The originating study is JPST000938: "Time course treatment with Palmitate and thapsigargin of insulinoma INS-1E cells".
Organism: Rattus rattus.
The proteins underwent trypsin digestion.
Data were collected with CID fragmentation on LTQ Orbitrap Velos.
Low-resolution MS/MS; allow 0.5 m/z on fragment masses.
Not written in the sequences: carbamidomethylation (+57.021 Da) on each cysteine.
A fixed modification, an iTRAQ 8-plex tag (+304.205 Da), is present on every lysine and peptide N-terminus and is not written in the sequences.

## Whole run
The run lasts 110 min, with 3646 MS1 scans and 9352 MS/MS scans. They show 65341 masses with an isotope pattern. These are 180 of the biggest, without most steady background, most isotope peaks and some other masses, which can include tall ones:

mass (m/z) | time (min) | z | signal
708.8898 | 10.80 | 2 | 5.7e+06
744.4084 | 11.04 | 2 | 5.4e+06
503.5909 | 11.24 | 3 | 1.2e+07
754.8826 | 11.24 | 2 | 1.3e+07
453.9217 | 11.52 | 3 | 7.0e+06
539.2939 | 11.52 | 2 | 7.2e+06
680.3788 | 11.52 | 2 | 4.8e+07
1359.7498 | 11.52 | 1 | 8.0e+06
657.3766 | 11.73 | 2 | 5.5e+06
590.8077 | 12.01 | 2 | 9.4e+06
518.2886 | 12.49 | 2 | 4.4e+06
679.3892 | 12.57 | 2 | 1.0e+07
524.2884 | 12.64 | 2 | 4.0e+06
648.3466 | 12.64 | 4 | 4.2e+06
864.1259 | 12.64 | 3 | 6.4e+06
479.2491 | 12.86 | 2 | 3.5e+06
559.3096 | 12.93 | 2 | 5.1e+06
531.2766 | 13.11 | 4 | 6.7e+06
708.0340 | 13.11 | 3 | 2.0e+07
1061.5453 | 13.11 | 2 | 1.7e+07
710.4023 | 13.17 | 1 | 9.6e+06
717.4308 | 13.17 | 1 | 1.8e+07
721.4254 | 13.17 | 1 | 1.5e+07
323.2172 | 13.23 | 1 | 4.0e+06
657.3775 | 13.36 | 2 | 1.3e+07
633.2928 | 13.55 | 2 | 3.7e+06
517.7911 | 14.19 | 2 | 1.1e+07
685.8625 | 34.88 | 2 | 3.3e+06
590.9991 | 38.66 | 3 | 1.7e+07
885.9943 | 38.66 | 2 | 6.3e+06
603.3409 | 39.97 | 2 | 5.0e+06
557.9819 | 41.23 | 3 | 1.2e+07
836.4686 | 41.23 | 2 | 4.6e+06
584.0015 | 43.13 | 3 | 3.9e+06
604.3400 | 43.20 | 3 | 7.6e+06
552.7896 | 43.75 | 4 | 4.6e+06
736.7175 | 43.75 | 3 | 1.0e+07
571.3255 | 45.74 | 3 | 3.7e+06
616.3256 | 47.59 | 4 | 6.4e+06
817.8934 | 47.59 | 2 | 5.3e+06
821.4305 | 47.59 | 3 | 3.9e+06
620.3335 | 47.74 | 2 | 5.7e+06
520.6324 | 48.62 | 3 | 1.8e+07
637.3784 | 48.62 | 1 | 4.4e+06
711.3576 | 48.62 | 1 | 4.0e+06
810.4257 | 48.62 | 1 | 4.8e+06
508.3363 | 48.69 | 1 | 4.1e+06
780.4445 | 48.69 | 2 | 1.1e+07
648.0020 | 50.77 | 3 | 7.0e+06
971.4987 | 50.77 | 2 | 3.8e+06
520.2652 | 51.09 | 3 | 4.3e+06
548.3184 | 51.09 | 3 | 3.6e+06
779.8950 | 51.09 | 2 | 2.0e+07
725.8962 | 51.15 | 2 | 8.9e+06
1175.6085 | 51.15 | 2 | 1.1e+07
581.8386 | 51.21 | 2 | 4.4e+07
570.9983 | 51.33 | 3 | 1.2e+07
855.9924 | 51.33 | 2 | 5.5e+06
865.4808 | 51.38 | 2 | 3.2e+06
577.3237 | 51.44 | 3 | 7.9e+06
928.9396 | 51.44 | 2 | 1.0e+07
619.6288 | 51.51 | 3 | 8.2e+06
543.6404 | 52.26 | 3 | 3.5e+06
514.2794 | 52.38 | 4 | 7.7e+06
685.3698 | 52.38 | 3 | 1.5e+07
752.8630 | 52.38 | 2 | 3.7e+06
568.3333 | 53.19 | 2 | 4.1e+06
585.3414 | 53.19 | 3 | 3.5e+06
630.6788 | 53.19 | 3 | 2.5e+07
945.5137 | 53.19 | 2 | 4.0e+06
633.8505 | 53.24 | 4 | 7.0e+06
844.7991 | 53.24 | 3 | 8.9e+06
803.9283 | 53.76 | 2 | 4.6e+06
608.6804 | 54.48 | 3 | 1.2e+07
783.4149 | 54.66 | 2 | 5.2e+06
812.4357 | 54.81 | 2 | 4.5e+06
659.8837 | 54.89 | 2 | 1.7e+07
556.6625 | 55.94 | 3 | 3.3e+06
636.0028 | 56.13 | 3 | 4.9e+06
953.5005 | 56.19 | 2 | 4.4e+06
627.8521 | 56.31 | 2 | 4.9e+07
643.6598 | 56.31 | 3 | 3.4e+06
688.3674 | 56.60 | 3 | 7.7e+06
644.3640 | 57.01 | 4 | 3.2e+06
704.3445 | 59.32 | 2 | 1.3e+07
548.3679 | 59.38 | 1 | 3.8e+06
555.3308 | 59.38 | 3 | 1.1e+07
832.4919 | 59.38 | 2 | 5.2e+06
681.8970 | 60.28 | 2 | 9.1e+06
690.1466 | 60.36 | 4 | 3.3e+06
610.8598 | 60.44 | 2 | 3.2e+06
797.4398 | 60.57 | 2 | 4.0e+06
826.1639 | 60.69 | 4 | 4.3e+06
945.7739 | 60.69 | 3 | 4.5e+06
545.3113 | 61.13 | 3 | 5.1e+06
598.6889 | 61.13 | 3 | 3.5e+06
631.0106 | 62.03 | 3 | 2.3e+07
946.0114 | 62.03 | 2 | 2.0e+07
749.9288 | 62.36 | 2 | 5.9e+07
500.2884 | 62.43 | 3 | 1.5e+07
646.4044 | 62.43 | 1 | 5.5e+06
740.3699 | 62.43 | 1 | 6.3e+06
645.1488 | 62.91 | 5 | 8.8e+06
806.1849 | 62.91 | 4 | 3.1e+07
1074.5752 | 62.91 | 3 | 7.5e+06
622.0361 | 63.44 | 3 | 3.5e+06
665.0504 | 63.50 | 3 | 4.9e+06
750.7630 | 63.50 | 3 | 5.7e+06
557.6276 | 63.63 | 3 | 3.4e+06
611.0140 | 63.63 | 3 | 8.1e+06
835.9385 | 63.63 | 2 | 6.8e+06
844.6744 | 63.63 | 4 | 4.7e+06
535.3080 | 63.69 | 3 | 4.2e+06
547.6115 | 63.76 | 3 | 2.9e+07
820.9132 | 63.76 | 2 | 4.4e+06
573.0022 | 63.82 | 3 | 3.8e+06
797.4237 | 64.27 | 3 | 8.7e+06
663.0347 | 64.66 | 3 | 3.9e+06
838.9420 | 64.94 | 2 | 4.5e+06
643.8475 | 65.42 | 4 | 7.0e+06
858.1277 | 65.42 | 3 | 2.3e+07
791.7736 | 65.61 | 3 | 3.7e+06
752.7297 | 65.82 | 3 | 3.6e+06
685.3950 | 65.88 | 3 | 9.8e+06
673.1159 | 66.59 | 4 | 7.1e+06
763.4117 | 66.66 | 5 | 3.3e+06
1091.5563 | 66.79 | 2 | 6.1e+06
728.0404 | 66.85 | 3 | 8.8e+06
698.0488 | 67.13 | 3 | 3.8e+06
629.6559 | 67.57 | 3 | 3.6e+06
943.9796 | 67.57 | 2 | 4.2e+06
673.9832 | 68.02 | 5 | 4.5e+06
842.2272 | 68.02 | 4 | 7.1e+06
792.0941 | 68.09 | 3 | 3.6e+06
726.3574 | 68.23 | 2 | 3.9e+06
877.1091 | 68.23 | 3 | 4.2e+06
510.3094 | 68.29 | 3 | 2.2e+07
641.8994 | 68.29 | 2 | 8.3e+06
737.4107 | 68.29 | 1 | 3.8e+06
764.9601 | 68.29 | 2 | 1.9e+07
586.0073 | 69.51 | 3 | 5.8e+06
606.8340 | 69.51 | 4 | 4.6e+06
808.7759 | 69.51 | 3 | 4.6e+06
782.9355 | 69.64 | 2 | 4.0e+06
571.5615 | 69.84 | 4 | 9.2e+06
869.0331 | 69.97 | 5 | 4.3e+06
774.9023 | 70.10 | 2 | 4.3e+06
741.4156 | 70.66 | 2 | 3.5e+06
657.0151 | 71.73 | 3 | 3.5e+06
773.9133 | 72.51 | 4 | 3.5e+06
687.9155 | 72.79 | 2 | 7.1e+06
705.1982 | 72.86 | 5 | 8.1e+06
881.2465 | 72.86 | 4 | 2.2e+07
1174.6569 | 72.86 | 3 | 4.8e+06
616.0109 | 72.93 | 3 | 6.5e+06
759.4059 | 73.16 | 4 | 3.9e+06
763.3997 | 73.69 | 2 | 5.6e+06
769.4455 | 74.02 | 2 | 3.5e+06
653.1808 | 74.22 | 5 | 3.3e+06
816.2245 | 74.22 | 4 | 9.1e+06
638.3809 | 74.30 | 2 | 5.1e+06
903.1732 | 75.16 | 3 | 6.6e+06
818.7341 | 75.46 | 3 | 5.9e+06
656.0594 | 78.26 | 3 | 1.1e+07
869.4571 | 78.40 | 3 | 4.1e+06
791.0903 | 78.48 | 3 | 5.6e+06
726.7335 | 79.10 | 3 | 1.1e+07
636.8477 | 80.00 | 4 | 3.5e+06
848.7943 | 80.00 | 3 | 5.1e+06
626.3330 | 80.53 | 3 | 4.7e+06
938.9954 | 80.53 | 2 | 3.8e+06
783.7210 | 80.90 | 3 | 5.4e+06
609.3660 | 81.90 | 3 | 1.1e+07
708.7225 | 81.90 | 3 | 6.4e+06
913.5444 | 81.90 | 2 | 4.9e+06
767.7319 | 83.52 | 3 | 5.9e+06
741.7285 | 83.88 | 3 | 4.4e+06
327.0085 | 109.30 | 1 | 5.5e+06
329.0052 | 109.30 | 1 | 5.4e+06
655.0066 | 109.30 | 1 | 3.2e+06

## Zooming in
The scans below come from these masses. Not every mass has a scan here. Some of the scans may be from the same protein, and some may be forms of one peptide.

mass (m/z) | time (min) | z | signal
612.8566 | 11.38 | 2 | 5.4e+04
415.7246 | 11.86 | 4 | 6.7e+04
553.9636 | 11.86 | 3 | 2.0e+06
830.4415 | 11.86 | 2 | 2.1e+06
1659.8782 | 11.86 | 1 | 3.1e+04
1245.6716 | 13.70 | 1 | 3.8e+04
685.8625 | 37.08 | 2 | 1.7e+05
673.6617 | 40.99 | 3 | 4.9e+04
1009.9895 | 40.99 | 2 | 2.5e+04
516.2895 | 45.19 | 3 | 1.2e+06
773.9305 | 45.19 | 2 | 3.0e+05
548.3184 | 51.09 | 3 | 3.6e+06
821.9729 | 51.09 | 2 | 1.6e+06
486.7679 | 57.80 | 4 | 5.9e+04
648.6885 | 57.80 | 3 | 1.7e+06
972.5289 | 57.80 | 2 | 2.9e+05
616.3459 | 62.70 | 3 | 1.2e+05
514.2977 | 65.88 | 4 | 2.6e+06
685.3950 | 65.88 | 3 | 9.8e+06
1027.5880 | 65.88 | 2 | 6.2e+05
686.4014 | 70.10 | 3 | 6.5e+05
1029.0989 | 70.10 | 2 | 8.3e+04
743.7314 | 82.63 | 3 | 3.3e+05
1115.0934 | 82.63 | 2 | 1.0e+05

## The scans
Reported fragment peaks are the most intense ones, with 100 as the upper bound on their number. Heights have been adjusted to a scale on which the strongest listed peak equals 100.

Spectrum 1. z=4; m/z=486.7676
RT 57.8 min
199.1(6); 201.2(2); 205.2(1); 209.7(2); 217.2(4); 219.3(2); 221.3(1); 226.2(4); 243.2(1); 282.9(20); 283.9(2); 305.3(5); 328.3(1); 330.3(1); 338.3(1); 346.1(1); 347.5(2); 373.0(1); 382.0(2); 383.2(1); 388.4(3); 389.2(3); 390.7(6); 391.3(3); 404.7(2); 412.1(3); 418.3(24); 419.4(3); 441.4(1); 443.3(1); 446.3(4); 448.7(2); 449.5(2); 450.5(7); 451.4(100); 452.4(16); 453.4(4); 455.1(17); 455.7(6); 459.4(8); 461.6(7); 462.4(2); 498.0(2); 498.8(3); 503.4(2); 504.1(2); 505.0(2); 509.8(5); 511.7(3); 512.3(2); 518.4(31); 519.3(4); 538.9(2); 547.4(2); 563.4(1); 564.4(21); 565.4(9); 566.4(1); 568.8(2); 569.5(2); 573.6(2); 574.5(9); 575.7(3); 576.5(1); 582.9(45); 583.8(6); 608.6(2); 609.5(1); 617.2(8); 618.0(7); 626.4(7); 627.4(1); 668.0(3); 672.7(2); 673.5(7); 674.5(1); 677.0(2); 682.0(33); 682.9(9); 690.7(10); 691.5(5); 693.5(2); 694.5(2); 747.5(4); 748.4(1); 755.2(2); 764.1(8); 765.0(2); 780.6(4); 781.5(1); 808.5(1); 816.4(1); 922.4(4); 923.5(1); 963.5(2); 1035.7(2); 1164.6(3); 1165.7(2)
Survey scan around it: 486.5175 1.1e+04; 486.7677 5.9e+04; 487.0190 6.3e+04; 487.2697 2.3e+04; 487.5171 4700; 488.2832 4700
Best candidate: IM[+15.9949]ENNLESELK
Reliability: confident, 99%
From: Dedicator of cytokinesis 7 (Dock7, A0A8I6ACL2, Rattus norvegicus)
Peak assignments: 451.4 y1; 582.9 b7++; 682.0 b9-H2O++; 518.4 b6++; 418.3 b1; 564.4 y2; 282.9 y2++; 455.1 y5++; 452.4 y1 isotope; 690.7 y9++ or b9++; 764.1 y10++; 922.4 b5; 747.5 b10++; 226.2 y1++; 780.6 y4; 1164.6 b7; 419.4 b1 isotope; 568.8 y7++; 1165.7 b7 isotope; 781.5 y4 isotope; 923.5 b5 isotope

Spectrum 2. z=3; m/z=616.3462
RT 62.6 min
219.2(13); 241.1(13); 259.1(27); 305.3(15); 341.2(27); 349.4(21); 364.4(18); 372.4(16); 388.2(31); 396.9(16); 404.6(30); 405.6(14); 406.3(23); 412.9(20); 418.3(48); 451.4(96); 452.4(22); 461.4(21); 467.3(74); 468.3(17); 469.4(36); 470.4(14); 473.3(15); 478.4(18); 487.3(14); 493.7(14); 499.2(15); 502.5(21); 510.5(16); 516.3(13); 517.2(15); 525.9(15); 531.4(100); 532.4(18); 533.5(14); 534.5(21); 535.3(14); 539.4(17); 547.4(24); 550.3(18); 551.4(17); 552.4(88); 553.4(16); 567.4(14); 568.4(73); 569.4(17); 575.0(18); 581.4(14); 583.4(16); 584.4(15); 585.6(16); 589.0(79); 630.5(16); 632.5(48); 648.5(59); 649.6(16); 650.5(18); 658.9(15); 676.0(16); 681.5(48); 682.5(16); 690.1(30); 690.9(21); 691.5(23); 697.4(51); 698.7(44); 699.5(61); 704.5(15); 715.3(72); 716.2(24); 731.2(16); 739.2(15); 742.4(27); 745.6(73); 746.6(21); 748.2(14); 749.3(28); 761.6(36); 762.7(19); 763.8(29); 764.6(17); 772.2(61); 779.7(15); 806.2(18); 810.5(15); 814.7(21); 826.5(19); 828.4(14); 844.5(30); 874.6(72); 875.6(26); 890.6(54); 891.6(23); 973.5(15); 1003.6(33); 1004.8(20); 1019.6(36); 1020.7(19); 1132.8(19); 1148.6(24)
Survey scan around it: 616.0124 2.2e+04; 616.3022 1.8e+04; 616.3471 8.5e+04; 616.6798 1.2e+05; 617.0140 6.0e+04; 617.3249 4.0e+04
Best candidate: LITLEEEM[+31.9898]TK
Reliability: probable, 90%
From: Protein disulfide-isomerase (P4hb, P04785, Rattus norvegicus)
Peak assignments: 531.4 b2; 451.4 y1; 552.4 y2; 745.6 b4; 715.3 y3 or y9++; 874.6 b5; 648.5 b8++; 418.3 b1; 632.5 b3; 698.7 b9++; 1003.6 b6; 690.1 b9-H2O++; 844.5 y4; 875.6 b5 isotope; 452.4 y1 isotope; 746.6 b4 isotope; 502.5 b6++; 1004.8 b6 isotope; 826.5 y4-H2O; 532.4 b2 isotope; 553.4 y2 isotope; 973.5 y5; 658.9 y8++; 487.3 y5++

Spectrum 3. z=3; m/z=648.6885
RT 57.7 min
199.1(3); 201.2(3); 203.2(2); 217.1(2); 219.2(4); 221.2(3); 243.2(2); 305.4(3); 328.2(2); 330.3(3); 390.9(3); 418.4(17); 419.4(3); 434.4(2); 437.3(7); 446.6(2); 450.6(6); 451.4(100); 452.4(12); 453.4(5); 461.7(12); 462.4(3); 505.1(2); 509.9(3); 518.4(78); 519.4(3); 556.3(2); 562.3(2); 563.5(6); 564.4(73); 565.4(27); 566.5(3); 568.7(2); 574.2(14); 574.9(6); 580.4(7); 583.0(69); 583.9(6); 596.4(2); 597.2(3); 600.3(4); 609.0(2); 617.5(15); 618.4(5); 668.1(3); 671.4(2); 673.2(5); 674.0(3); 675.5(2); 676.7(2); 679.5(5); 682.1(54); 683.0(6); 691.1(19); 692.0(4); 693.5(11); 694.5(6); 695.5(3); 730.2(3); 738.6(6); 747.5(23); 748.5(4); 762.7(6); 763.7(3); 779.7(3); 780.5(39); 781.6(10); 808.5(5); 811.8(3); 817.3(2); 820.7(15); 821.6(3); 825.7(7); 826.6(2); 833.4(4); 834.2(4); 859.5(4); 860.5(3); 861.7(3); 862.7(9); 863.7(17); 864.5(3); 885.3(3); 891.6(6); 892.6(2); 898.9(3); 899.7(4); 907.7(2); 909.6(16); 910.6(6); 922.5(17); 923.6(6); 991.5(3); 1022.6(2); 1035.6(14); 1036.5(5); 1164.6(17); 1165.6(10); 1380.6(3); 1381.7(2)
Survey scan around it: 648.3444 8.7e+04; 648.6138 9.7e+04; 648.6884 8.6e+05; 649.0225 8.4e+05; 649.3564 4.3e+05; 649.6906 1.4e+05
Same neutral mass as scan 1, at another charge and at about the same time. Recurring here: that scan's b5, b6++, b7, b7++, b10++, y1, y2 and y4.
Best candidate: IM[+15.9949]ENNLESELK
Reliability: confident, 99%
From: Dedicator of cytokinesis 7 (Dock7, A0A8I6ACL2, Rattus norvegicus)
Peak assignments: 451.4 y1; 518.4 b6++; 564.4 y2; 583.0 b7++; 682.1 b9-H2O++; 780.5 y4; 747.5 b10++; 691.1 b9++; 1164.6 b7; 418.4 b1; 922.5 b5; 909.6 y5; 617.5 b8-H2O++ or y8-NH3++; 1035.6 b6; 452.4 y1 isotope; 461.7 b5++; 693.5 y3; 781.6 y4 isotope; 1165.6 b7 isotope; 923.6 b5 isotope; 891.6 y5-H2O; 910.6 y5 isotope; 808.5 b4; 1036.5 b6 isotope; 1380.6 b9; 419.4 b1 isotope; 1022.6 y6; 892.6 y5-H2O isotope; 1381.7 b9 isotope

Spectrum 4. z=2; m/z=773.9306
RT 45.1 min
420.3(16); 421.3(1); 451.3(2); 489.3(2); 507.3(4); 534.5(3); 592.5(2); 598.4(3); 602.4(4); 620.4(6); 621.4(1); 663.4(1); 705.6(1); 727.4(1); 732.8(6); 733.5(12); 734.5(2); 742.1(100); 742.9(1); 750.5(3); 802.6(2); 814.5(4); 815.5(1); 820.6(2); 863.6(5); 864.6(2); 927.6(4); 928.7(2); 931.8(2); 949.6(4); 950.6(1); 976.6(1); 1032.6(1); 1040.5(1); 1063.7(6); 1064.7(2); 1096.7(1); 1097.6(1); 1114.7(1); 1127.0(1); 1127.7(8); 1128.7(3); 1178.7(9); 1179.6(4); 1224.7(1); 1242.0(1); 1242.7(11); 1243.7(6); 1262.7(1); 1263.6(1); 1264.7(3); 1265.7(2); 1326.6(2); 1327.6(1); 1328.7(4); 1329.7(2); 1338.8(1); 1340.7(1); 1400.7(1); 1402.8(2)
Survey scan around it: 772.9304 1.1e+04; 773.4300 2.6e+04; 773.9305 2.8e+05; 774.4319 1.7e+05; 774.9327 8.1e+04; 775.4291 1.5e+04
Best candidate: DSILSEM[+15.9949]K
Reliability: confident, 99%
From: a variant or close relative of Structural maintenance of chromosomes protein 3 (Smc3, P97690, Rattus norvegicus)
Peak assignments: 420.3 b1; 733.5 b4; 1127.7 y7; 620.4 b3; 927.6 y5; 602.4 b3-H2O; 814.5 y4; 949.6 b6; 507.3 b2; 1128.7 y7 isotope; 598.4 y2; 451.3 y1; 734.5 b4 isotope; 928.7 y5 isotope; 950.6 b6 isotope; 421.3 b1 isotope; 815.5 y4 isotope; 621.4 b3 isotope

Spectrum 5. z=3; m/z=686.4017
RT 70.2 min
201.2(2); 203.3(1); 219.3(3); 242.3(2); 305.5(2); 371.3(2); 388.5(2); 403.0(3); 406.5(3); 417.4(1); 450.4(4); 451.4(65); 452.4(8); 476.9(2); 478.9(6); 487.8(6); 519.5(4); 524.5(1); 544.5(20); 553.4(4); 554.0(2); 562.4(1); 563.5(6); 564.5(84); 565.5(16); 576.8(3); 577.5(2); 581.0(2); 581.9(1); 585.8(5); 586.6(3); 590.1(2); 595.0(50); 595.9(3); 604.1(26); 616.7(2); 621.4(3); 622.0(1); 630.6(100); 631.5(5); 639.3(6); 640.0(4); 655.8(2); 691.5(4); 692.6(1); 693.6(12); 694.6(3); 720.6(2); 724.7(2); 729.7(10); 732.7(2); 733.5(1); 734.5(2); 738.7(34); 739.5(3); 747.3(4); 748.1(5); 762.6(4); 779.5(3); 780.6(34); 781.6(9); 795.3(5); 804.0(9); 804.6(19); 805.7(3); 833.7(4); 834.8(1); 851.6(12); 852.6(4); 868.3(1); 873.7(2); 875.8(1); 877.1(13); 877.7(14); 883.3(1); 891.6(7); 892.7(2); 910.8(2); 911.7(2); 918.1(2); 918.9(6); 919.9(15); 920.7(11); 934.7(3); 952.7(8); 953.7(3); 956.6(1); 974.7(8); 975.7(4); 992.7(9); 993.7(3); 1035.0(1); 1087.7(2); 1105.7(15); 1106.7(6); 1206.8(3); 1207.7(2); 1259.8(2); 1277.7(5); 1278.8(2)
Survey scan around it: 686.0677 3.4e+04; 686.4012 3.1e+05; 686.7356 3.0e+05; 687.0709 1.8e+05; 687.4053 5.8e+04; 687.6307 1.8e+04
Best candidate: TIGDLSTLTASEIK
Reliability: confident, 99%
From: Telomere-associated protein RIF1 (Rif1, A0A8I6AHX2, Rattus norvegicus)
Peak assignments: 630.6 b10-H2O++; 564.5 y2; 451.4 y1; 595.0 b9-H2O++; 780.6 y4; 738.7 b12-H2O++; 604.1 b9++; 544.5 b8-H2O++; 804.6 b5; 565.5 y2 isotope; 1105.7 b8; 851.6 y5; 693.6 y3; 804.0 b13++; 781.6 y4 isotope; 992.7 b7; 952.7 y6; 452.4 y1 isotope; 974.7 b7-H2O; 891.6 b6; 487.8 b7-H2O++; 1106.7 b8 isotope; 691.5 b4; 519.5 b2; 975.7 b7-H2O isotope; 852.6 y5 isotope; 762.6 y4-H2O; 833.7 y5-H2O; 553.4 b8++; 1206.8 b9; 406.5 b1; 694.6 y3 isotope; 934.7 y6-H2O; 805.7 b5 isotope; 993.7 b7 isotope; 953.7 y6 isotope; 892.7 b6 isotope; 873.7 b6-H2O; 1207.7 b9 isotope; 1087.7 b8-H2O; 692.6 b4 isotope; 834.8 y5-H2O isotope

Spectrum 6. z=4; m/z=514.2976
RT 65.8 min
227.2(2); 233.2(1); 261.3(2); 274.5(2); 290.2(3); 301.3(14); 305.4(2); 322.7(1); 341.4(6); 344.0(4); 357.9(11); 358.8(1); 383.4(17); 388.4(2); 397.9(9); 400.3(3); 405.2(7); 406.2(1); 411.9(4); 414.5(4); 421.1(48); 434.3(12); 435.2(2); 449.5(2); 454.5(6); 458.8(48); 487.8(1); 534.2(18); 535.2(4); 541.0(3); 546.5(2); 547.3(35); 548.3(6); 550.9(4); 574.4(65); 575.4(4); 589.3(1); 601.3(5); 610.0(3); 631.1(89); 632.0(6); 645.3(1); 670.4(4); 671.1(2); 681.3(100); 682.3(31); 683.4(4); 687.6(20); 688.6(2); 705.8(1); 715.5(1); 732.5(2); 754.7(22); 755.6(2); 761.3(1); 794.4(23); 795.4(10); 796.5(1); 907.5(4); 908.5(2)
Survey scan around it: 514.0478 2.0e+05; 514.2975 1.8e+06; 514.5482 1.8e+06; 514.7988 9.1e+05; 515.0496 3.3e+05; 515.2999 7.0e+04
Best candidate: EIPAKIIFEDDR
Reliability: confident, 99%
From: Adenosine 5'-monophosphoramidase HINT1 (Hint1, P62959, Rattus norvegicus)
Peak assignments: 681.3 y5; 631.1 b6++; 574.4 b5++; 547.3 b2; 682.3 y5 isotope; 794.4 y6; 754.7 y10++; 687.6 b7++; 534.2 y4; 434.3 b1; 795.4 y6 isotope; 397.9 y6++; 405.2 y3; 548.3 b2 isotope; 341.4 y5++; 454.5 y7++; 670.4 y8++; 535.2 y4 isotope; 907.5 y7; 290.2 y2; 908.5 y7 isotope; 435.2 b1 isotope; 406.2 y3 isotope

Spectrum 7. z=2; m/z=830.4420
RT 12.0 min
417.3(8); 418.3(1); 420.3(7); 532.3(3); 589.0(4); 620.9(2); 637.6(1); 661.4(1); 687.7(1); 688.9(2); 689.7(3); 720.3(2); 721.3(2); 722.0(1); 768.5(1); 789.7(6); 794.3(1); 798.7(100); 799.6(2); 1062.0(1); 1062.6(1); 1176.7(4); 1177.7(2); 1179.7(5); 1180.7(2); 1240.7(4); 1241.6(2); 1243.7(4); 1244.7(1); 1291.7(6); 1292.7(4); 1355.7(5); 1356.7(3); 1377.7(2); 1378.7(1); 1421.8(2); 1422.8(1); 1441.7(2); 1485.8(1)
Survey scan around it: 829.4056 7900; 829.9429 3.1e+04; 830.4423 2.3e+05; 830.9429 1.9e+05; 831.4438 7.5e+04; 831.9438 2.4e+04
Best candidate: DKM[+15.9949]EDIER
Reliability: probable, 90%
From: Structural maintenance of chromosomes protein 3 (Smc3, P97690, Rattus norvegicus)
Peak assignments: 417.3 y3; 420.3 b1; 1243.7 b5; 1240.7 y7; 532.3 y4; 1241.6 y7 isotope; 418.3 y3 isotope; 1485.8 b7; 1244.7 b5 isotope

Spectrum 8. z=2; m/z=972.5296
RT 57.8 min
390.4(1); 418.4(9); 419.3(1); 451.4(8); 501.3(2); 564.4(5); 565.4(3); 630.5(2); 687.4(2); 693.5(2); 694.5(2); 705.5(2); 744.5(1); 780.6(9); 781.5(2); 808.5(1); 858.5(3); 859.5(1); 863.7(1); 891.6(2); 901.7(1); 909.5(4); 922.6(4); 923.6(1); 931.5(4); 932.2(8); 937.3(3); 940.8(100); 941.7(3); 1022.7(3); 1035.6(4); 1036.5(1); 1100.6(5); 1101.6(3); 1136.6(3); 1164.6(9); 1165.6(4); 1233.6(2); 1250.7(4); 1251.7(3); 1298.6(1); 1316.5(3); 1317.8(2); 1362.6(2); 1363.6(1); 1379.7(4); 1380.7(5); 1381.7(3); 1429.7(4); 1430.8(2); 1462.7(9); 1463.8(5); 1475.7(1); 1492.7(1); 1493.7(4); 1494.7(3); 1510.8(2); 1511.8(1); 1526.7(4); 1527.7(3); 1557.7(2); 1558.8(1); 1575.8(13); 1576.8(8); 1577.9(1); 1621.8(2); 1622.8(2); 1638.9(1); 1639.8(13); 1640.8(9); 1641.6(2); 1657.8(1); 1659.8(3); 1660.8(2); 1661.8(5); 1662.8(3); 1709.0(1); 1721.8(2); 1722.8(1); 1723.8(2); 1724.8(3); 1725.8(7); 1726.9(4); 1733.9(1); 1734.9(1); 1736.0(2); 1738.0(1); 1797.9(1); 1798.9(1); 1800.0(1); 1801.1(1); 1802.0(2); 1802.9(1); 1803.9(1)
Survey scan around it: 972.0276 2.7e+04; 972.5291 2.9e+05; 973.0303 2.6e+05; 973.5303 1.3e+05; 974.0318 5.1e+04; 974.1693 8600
The same neutral mass as scan 3, at another charge and at about the same time. Recurring here: scan 3's b6, b7, b9, y1, y2, y4, y5 and y6.
Best candidate: IM[+15.9949]ENNLESELK
Reliability: confident, 99%
From: Dedicator of cytokinesis 7 (Dock7, A0A8I6ACL2, Rattus norvegicus)
Peak assignments: 780.6 y4; 418.4 b1; 1164.6 b7; 451.4 y1; 564.4 y2; 1380.7 b9; 1493.7 b10; 1250.7 y8; 1526.7 y10; 909.5 y5; 1379.7 y9; 922.6 b5; 1165.6 b7 isotope; 1035.6 b6; 1527.7 y10 isotope; 1251.7 b8; 1381.7 b9 isotope; 1494.7 b10 isotope; 565.4 b2; 1022.7 y6; 694.5 b3; 781.5 y4 isotope; 923.6 b5 isotope; 1036.5 b6 isotope; 419.3 b1 isotope

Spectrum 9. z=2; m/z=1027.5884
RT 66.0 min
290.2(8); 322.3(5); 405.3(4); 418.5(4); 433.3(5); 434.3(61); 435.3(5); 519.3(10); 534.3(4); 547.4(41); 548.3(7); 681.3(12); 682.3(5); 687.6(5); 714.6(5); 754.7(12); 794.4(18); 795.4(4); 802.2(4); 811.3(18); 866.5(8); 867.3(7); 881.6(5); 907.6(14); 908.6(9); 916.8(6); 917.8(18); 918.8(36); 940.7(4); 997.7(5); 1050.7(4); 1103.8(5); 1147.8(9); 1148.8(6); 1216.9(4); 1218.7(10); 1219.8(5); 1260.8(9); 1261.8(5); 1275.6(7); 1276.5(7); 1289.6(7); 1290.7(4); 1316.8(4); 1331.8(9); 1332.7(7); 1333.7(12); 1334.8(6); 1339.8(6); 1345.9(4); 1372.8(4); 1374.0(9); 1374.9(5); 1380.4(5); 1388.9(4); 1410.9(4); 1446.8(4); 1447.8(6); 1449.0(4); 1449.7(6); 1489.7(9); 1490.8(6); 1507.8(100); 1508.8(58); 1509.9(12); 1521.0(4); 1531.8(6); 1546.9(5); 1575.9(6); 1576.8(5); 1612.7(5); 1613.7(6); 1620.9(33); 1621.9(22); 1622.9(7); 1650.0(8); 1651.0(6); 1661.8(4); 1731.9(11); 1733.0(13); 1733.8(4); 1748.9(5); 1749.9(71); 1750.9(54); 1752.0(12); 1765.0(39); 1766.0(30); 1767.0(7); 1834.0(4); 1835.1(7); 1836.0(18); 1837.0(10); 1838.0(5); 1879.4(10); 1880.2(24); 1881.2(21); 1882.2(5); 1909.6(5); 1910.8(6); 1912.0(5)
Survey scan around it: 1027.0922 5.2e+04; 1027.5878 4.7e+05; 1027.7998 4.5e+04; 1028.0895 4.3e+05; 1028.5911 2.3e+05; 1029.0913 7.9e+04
Same neutral mass as scan 6, in a different charge state and at about the same time. The peaks in common include that scan's b2, y2, y3, y4, y5, y6, y7 and y10++.
Best candidate: EIPAKIIFEDDR
Reliability: confident, 99%
From: Adenosine 5'-monophosphoramidase HINT1 (Hint1, P62959, Rattus norvegicus)
Peak assignments: 1507.8 y10; 434.3 b1; 1508.8 y10 isotope; 547.4 b2; 1765.0 b10; 1620.9 y11; 1766.0 b10 isotope; 1880.2 b11; 1621.9 y11 isotope; 1881.2 b11 isotope; 811.3 y11++; 794.4 y6; 907.6 y7; 681.3 y5; 754.7 y10++; 519.3 a2; 1489.7 y10-H2O; 1374.0 b7; 908.6 y7 isotope; 1260.8 b6; 1147.8 b5; 1650.0 b9; 290.2 y2; 548.3 b2 isotope; 1651.0 b9 isotope; 1339.8 y8; 1148.8 b5 isotope; 435.3 b1 isotope; 682.3 y5 isotope; 1261.8 b6 isotope; 1374.9 b7 isotope; 405.3 y3; 1410.9 y9; 1345.9 a7; 534.3 y4; 795.4 y6 isotope; 1521.0 b8

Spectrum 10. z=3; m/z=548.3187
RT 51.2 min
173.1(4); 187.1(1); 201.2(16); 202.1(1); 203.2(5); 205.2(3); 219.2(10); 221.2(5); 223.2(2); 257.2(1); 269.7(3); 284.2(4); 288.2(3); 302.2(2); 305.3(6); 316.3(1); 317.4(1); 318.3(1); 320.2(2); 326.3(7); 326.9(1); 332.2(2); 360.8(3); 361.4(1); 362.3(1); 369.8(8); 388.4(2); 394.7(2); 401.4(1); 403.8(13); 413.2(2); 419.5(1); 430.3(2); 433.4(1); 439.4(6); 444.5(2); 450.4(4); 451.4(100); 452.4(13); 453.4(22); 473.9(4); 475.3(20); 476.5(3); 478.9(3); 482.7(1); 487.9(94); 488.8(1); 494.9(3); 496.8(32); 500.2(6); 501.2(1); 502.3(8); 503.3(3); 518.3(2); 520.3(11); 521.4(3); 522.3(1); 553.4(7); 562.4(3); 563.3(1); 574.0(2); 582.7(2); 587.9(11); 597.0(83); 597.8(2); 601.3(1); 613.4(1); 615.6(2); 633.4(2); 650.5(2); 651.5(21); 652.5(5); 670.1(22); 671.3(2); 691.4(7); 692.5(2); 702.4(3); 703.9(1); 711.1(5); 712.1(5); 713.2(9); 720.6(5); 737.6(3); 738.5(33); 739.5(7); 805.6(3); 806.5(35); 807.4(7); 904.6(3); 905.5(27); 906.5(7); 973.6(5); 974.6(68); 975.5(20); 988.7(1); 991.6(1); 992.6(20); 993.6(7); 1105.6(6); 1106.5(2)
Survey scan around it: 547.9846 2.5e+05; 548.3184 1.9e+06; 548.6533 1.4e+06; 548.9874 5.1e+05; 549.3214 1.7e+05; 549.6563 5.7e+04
Best candidate: GLSEDVSISK
Reliability: confident, 99%
From: 116 kDa U5 small nuclear ribonucleoprotein component (Eftud2, F1LM66, Rattus norvegicus)
Peak assignments: 451.4 y1; 487.9 b7-H2O++; 597.0 b9++; 974.6 b7-H2O; 806.5 b5; 738.5 y4; 496.8 b7++; 905.5 b6; 453.4 b6++; 651.5 y3; 975.5 b7-H2O isotope; 475.3 b2; 992.6 b7; 403.8 b5++; 452.4 y1 isotope; 587.9 b9-H2O++; 520.3 y2-H2O; 369.8 y4++; 993.6 b7 isotope; 739.5 y4 isotope; 906.5 b6 isotope; 807.4 b5 isotope; 691.4 b4; 326.3 y3++; 553.4 b8++; 1105.6 b8; 652.5 y3 isotope; 720.6 y4-H2O; 562.4 b3; 269.7 y2++; 1106.5 b8 isotope; 692.5 b4 isotope; 563.3 b3 isotope

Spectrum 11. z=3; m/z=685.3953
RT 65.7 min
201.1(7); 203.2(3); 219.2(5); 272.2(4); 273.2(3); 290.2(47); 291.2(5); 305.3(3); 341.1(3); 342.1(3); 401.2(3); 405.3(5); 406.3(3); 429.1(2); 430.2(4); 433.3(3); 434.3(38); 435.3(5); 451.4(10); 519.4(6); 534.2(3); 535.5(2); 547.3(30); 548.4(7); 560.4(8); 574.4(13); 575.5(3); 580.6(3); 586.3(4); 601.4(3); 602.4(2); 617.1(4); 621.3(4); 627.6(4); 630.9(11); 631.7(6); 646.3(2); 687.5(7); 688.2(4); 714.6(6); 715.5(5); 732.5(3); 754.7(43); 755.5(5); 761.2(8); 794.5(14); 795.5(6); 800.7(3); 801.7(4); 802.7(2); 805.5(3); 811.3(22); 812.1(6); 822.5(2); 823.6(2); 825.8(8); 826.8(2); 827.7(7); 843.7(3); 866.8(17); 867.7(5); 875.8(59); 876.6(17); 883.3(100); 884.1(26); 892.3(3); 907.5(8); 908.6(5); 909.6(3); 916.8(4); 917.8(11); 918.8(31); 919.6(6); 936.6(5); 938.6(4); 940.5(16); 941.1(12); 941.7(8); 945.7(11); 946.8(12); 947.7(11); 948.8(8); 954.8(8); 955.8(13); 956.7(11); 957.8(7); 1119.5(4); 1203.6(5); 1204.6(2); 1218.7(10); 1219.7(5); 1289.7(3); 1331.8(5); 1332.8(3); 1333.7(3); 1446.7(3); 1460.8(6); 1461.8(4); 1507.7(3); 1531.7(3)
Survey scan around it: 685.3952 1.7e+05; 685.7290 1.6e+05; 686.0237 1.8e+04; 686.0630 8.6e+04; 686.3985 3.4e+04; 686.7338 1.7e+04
The same neutral mass as scan 9, at another charge and at about the same time. Recurring here: scan 9's b2, y2, y3, y4, y6, y7, y10++ and y11++.
Best candidate: EIPAKIIFEDDR
Reliability: confident, 99%
From: Adenosine 5'-monophosphoramidase HINT1 (Hint1, P62959, Rattus norvegicus)
Peak assignments: 883.3 b10++; 290.2 y2; 754.7 y10++; 434.3 b1; 547.3 b2; 811.3 y11++; 940.5 b11++; 794.5 y6; 574.4 b5++; 630.9 b6++; 825.8 b9++; 907.5 y7; 761.2 b8++; 548.4 b2 isotope; 519.4 a2; 795.5 y6 isotope; 908.6 y7 isotope; 405.3 y3; 435.3 b1 isotope; 272.2 y2-H2O; 534.2 y4

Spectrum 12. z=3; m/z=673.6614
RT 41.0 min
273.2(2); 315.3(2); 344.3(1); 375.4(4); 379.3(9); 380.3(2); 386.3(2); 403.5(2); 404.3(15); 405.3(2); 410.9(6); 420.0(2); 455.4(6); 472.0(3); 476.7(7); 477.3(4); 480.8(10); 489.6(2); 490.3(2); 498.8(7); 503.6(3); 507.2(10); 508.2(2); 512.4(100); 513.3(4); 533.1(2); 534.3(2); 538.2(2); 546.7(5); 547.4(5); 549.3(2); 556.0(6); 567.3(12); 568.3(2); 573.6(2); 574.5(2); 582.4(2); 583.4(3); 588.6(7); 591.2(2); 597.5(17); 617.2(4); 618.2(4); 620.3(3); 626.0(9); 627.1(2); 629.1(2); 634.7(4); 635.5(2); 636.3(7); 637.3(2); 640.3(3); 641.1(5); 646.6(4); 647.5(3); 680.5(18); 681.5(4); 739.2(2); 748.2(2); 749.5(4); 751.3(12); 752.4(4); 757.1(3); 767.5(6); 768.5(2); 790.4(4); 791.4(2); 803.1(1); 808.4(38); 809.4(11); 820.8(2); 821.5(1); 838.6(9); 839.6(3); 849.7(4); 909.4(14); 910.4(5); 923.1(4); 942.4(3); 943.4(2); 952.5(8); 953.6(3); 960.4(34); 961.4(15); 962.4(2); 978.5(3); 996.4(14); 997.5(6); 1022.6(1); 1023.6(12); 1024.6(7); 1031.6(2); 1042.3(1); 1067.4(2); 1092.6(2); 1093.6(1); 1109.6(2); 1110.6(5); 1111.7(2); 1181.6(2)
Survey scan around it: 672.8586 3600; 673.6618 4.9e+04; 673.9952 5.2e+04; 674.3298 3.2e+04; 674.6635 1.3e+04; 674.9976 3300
Best candidate: VYISANASTGDEQGM[+15.9949]R
Reliability: confident, 99%
From: TGF-beta-activated kinase 1 and MAP3K7-binding protein 2 (Tab2, Q5U303, Rattus norvegicus)
Peak assignments: 512.4 b7++; 808.4 y7; 680.5 b3; 597.5 b9-H2O++; 404.3 b1; 909.4 y8; 996.4 y9; 1023.6 b7; 567.3 b2; 751.3 y6; 809.4 y7 isotope; 507.2 y4; 626.0 b10-H2O++; 379.3 y3; 838.6 b5; 952.5 b6; 498.8 y9++; 636.3 y5; 1024.6 b7 isotope; 997.5 y9 isotope; 767.5 b4; 455.4 y8++; 1110.6 b8; 910.4 y8 isotope; 749.5 b4-H2O; 752.4 y6 isotope; 681.5 b3 isotope; 790.4 y7-H2O; 953.6 b6 isotope; 839.6 b5 isotope; 549.3 b2-H2O; 534.3 y10++; 637.3 y5 isotope; 768.5 b4 isotope; 591.2 y11++; 568.3 b2 isotope; 508.2 y4 isotope; 1181.6 y11; 405.3 b1 isotope; 1111.7 b8 isotope; 380.3 y3 isotope

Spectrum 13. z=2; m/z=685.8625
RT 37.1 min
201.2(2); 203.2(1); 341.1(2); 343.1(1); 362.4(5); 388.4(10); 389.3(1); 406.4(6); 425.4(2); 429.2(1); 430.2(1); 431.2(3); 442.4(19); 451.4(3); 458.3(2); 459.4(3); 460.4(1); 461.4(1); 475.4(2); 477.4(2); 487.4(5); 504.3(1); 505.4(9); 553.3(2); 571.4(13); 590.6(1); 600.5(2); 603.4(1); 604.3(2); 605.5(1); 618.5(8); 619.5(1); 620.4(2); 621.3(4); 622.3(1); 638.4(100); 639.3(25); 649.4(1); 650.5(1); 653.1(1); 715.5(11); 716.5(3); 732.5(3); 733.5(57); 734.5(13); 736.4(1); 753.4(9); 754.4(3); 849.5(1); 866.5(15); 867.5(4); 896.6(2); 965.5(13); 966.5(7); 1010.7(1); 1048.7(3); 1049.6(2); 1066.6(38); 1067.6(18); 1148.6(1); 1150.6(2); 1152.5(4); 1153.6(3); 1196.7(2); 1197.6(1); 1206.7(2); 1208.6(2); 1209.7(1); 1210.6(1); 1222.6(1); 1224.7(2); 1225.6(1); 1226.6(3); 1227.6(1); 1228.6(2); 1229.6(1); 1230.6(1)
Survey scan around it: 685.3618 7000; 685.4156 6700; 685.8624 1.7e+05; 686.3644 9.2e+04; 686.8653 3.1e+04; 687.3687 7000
Best candidate: TVIDYNGER
Reliability: confident, 99%
From: Protein disulfide-isomerase (P4hb, P04785, Rattus norvegicus)
Peak assignments: 638.4 y5; 733.5 b4; 639.3 y5 isotope; 866.5 y7; 734.5 b4 isotope; 965.5 y8; 715.5 b4-H2O; 505.4 b2; 753.4 y6; 618.5 b3; 966.5 y8 isotope; 406.4 b1; 487.4 b2-H2O; 867.5 y7 isotope; 621.3 y5-NH3; 754.4 y6 isotope; 896.6 b5; 1196.7 b8; 620.4 y5-H2O; 1197.6 b8 isotope; 622.3 y5-NH3 isotope; 619.5 b3 isotope

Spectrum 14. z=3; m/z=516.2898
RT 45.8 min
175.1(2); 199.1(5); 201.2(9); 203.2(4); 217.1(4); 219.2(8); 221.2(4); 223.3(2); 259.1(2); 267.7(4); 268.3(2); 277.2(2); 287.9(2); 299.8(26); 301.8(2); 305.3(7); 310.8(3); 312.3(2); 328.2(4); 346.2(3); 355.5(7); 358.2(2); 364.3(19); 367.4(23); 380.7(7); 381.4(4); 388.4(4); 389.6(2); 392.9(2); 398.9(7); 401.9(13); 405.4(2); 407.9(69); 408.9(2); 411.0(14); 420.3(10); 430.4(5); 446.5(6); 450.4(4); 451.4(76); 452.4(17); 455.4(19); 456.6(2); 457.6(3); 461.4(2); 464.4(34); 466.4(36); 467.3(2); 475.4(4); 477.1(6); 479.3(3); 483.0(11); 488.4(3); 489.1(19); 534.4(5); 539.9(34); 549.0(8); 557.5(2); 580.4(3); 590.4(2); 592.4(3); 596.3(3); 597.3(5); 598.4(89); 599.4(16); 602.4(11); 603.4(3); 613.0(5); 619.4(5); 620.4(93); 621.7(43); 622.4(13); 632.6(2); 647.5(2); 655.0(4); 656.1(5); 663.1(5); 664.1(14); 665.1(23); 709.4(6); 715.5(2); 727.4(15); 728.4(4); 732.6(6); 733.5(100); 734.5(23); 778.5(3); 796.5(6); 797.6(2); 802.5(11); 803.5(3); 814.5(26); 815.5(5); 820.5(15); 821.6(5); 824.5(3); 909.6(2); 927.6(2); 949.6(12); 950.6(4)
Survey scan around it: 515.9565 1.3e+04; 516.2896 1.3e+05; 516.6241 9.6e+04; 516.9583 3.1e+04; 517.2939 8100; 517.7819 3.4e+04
The same neutral mass as scan 4, in a different charge state. The peaks in common include that scan's b1, b3, b4, b6, y1, y2, y4 and y5.
Best candidate: DSILSEM[+15.9949]K
Reliability: confident, 99%
From: a variant or close relative of Structural maintenance of chromosomes protein 3 (Smc3, P97690, Rattus norvegicus)
Peak assignments: 733.5 b4; 620.4 b3; 598.4 y2; 451.4 y1; 407.9 y4++; 466.4 b6-H2O++; 464.4 y5++; 539.9 b7-H2O++; 814.5 y4; 299.8 y2++; 367.4 b4++; 734.5 b4 isotope; 455.4 y5-H2O++; 364.3 y3++; 452.4 y1 isotope; 599.4 y2 isotope; 820.5 b5; 727.4 y3; 411.0 b5++; 401.9 b5-H2O++; 949.6 b6; 802.5 b5-H2O; 602.4 b3-H2O; 420.3 b1; 549.0 b7++; 709.4 y3-H2O; 815.5 y4 isotope; 821.6 b5 isotope; 728.4 y3 isotope; 950.6 b6 isotope; 603.4 b3-H2O isotope; 580.4 y2-H2O; 592.4 a3; 803.5 b5-H2O isotope; 479.3 a2; 927.6 y5

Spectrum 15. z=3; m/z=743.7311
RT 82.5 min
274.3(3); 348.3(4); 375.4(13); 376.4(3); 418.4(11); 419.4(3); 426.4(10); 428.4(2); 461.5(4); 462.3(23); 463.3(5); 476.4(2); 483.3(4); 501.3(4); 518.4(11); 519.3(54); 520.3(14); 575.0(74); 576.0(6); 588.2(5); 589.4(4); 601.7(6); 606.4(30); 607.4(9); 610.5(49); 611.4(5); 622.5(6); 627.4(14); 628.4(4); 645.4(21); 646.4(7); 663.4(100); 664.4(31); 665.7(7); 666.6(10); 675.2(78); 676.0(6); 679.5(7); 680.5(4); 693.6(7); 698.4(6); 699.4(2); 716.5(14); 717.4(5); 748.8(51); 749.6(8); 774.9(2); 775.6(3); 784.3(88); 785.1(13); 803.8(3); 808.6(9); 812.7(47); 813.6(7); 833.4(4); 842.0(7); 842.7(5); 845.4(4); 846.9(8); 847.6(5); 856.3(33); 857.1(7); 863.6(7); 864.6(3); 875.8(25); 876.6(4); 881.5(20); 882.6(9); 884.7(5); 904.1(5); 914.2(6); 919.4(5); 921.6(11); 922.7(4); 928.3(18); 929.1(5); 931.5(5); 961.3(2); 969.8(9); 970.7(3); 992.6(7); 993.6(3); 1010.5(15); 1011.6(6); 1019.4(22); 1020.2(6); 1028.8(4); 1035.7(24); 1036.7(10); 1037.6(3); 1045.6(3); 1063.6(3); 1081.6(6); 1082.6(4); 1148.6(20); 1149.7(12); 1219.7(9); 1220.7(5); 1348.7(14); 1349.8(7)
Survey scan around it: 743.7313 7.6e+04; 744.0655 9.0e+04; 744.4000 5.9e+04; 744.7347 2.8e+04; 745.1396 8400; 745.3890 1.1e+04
Best candidate: LGFADLNLAEFAGSGSTVR
Reliability: confident, 99%
From: Estrogen-induced osteoclastogenesis regulator 1 (Eeig1, M0RAC2, Rattus norvegicus)
Peak assignments: 663.4 y7; 784.3 b12++; 675.2 b10++; 575.0 b8++; 519.3 y5; 748.8 b11++; 610.5 b9++; 812.7 b13++; 856.3 b14++; 664.4 y7 isotope; 606.4 y6; 875.8 b15-H2O++; 1035.7 b7; 462.3 y4; 1019.4 b18-H2O++; 645.4 y7-H2O; 1148.6 b8; 881.5 y9; 928.3 b16++; 1010.5 y10; 1348.7 b10; 716.5 y8-H2O; 520.3 y5 isotope; 375.4 y3; 1149.7 b8 isotope; 921.6 b6; 418.4 b1; 518.4 b7++; 1036.7 b7 isotope; 969.8 b17-H2O++; 1219.7 b9; 882.6 y9 isotope; 607.4 y6 isotope; 808.6 b5; 693.6 b4; 1349.8 b10 isotope; 992.6 y10-H2O; 1011.6 y10 isotope; 1081.6 y11; 622.5 b3; 1220.7 b9 isotope; 463.3 y4 isotope; 922.7 b6 isotope; 501.3 y5-H2O; 1082.6 y11 isotope; 376.4 y3 isotope; 274.3 y2; 1063.6 y11-H2O; 419.4 b1 isotope

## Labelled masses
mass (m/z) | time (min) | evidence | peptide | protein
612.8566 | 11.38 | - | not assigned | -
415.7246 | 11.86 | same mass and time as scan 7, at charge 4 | DKM[+15.9949]EDIER | Smc3
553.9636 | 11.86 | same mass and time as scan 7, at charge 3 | DKM[+15.9949]EDIER | Smc3
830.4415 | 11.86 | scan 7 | DKM[+15.9949]EDIER | Smc3
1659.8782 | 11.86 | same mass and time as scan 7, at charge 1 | DKM[+15.9949]EDIER | Smc3
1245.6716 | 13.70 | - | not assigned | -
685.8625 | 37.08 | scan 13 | TVIDYNGER | P4hb
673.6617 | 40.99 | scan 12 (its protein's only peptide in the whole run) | VYISANASTGDEQGM[+15.9949]R | Tab2 (rests on one peptide)
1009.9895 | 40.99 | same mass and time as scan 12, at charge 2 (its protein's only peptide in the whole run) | VYISANASTGDEQGM[+15.9949]R | Tab2 (rests on one peptide)
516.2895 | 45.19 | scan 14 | DSILSEM[+15.9949]K | a variant or close relative of Smc3
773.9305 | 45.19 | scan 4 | DSILSEM[+15.9949]K | a variant or close relative of Smc3
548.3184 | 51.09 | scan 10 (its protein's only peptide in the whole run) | GLSEDVSISK | Eftud2 (rests on one peptide)
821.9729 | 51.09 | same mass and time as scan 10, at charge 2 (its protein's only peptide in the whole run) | GLSEDVSISK | Eftud2 (rests on one peptide)
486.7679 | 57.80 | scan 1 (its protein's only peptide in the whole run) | IM[+15.9949]ENNLESELK | Dock7 (rests on one peptide)
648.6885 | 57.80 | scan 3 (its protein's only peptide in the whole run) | IM[+15.9949]ENNLESELK | Dock7 (rests on one peptide)
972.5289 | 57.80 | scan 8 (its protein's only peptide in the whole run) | IM[+15.9949]ENNLESELK | Dock7 (rests on one peptide)
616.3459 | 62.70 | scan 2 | LITLEEEM[+31.9898]TK | P4hb
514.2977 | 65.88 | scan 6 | EIPAKIIFEDDR | Hint1
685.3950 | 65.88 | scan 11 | EIPAKIIFEDDR | Hint1
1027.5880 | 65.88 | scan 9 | EIPAKIIFEDDR | Hint1
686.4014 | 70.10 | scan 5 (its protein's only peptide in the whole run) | TIGDLSTLTASEIK | Rif1 (rests on one peptide)
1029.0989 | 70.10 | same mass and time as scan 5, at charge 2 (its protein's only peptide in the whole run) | TIGDLSTLTASEIK | Rif1 (rests on one peptide)
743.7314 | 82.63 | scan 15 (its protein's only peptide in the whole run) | LGFADLNLAEFAGSGSTVR | Eeig1 (rests on one peptide)
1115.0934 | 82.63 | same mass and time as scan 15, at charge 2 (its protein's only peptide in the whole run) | LGFADLNLAEFAGSGSTVR | Eeig1 (rests on one peptide)

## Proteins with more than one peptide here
- Scans 2 and 13: 2 peptides of Protein disulfide-isomerase (P4hb, P04785, Rattus norvegicus). These scans cover residues 319-328 and 455-463 of its 509 residues.
- Scans 4, 7 and 14: 2 peptides of Structural maintenance of chromosomes protein 3 (Smc3, P97690, Rattus norvegicus) or of its close relatives.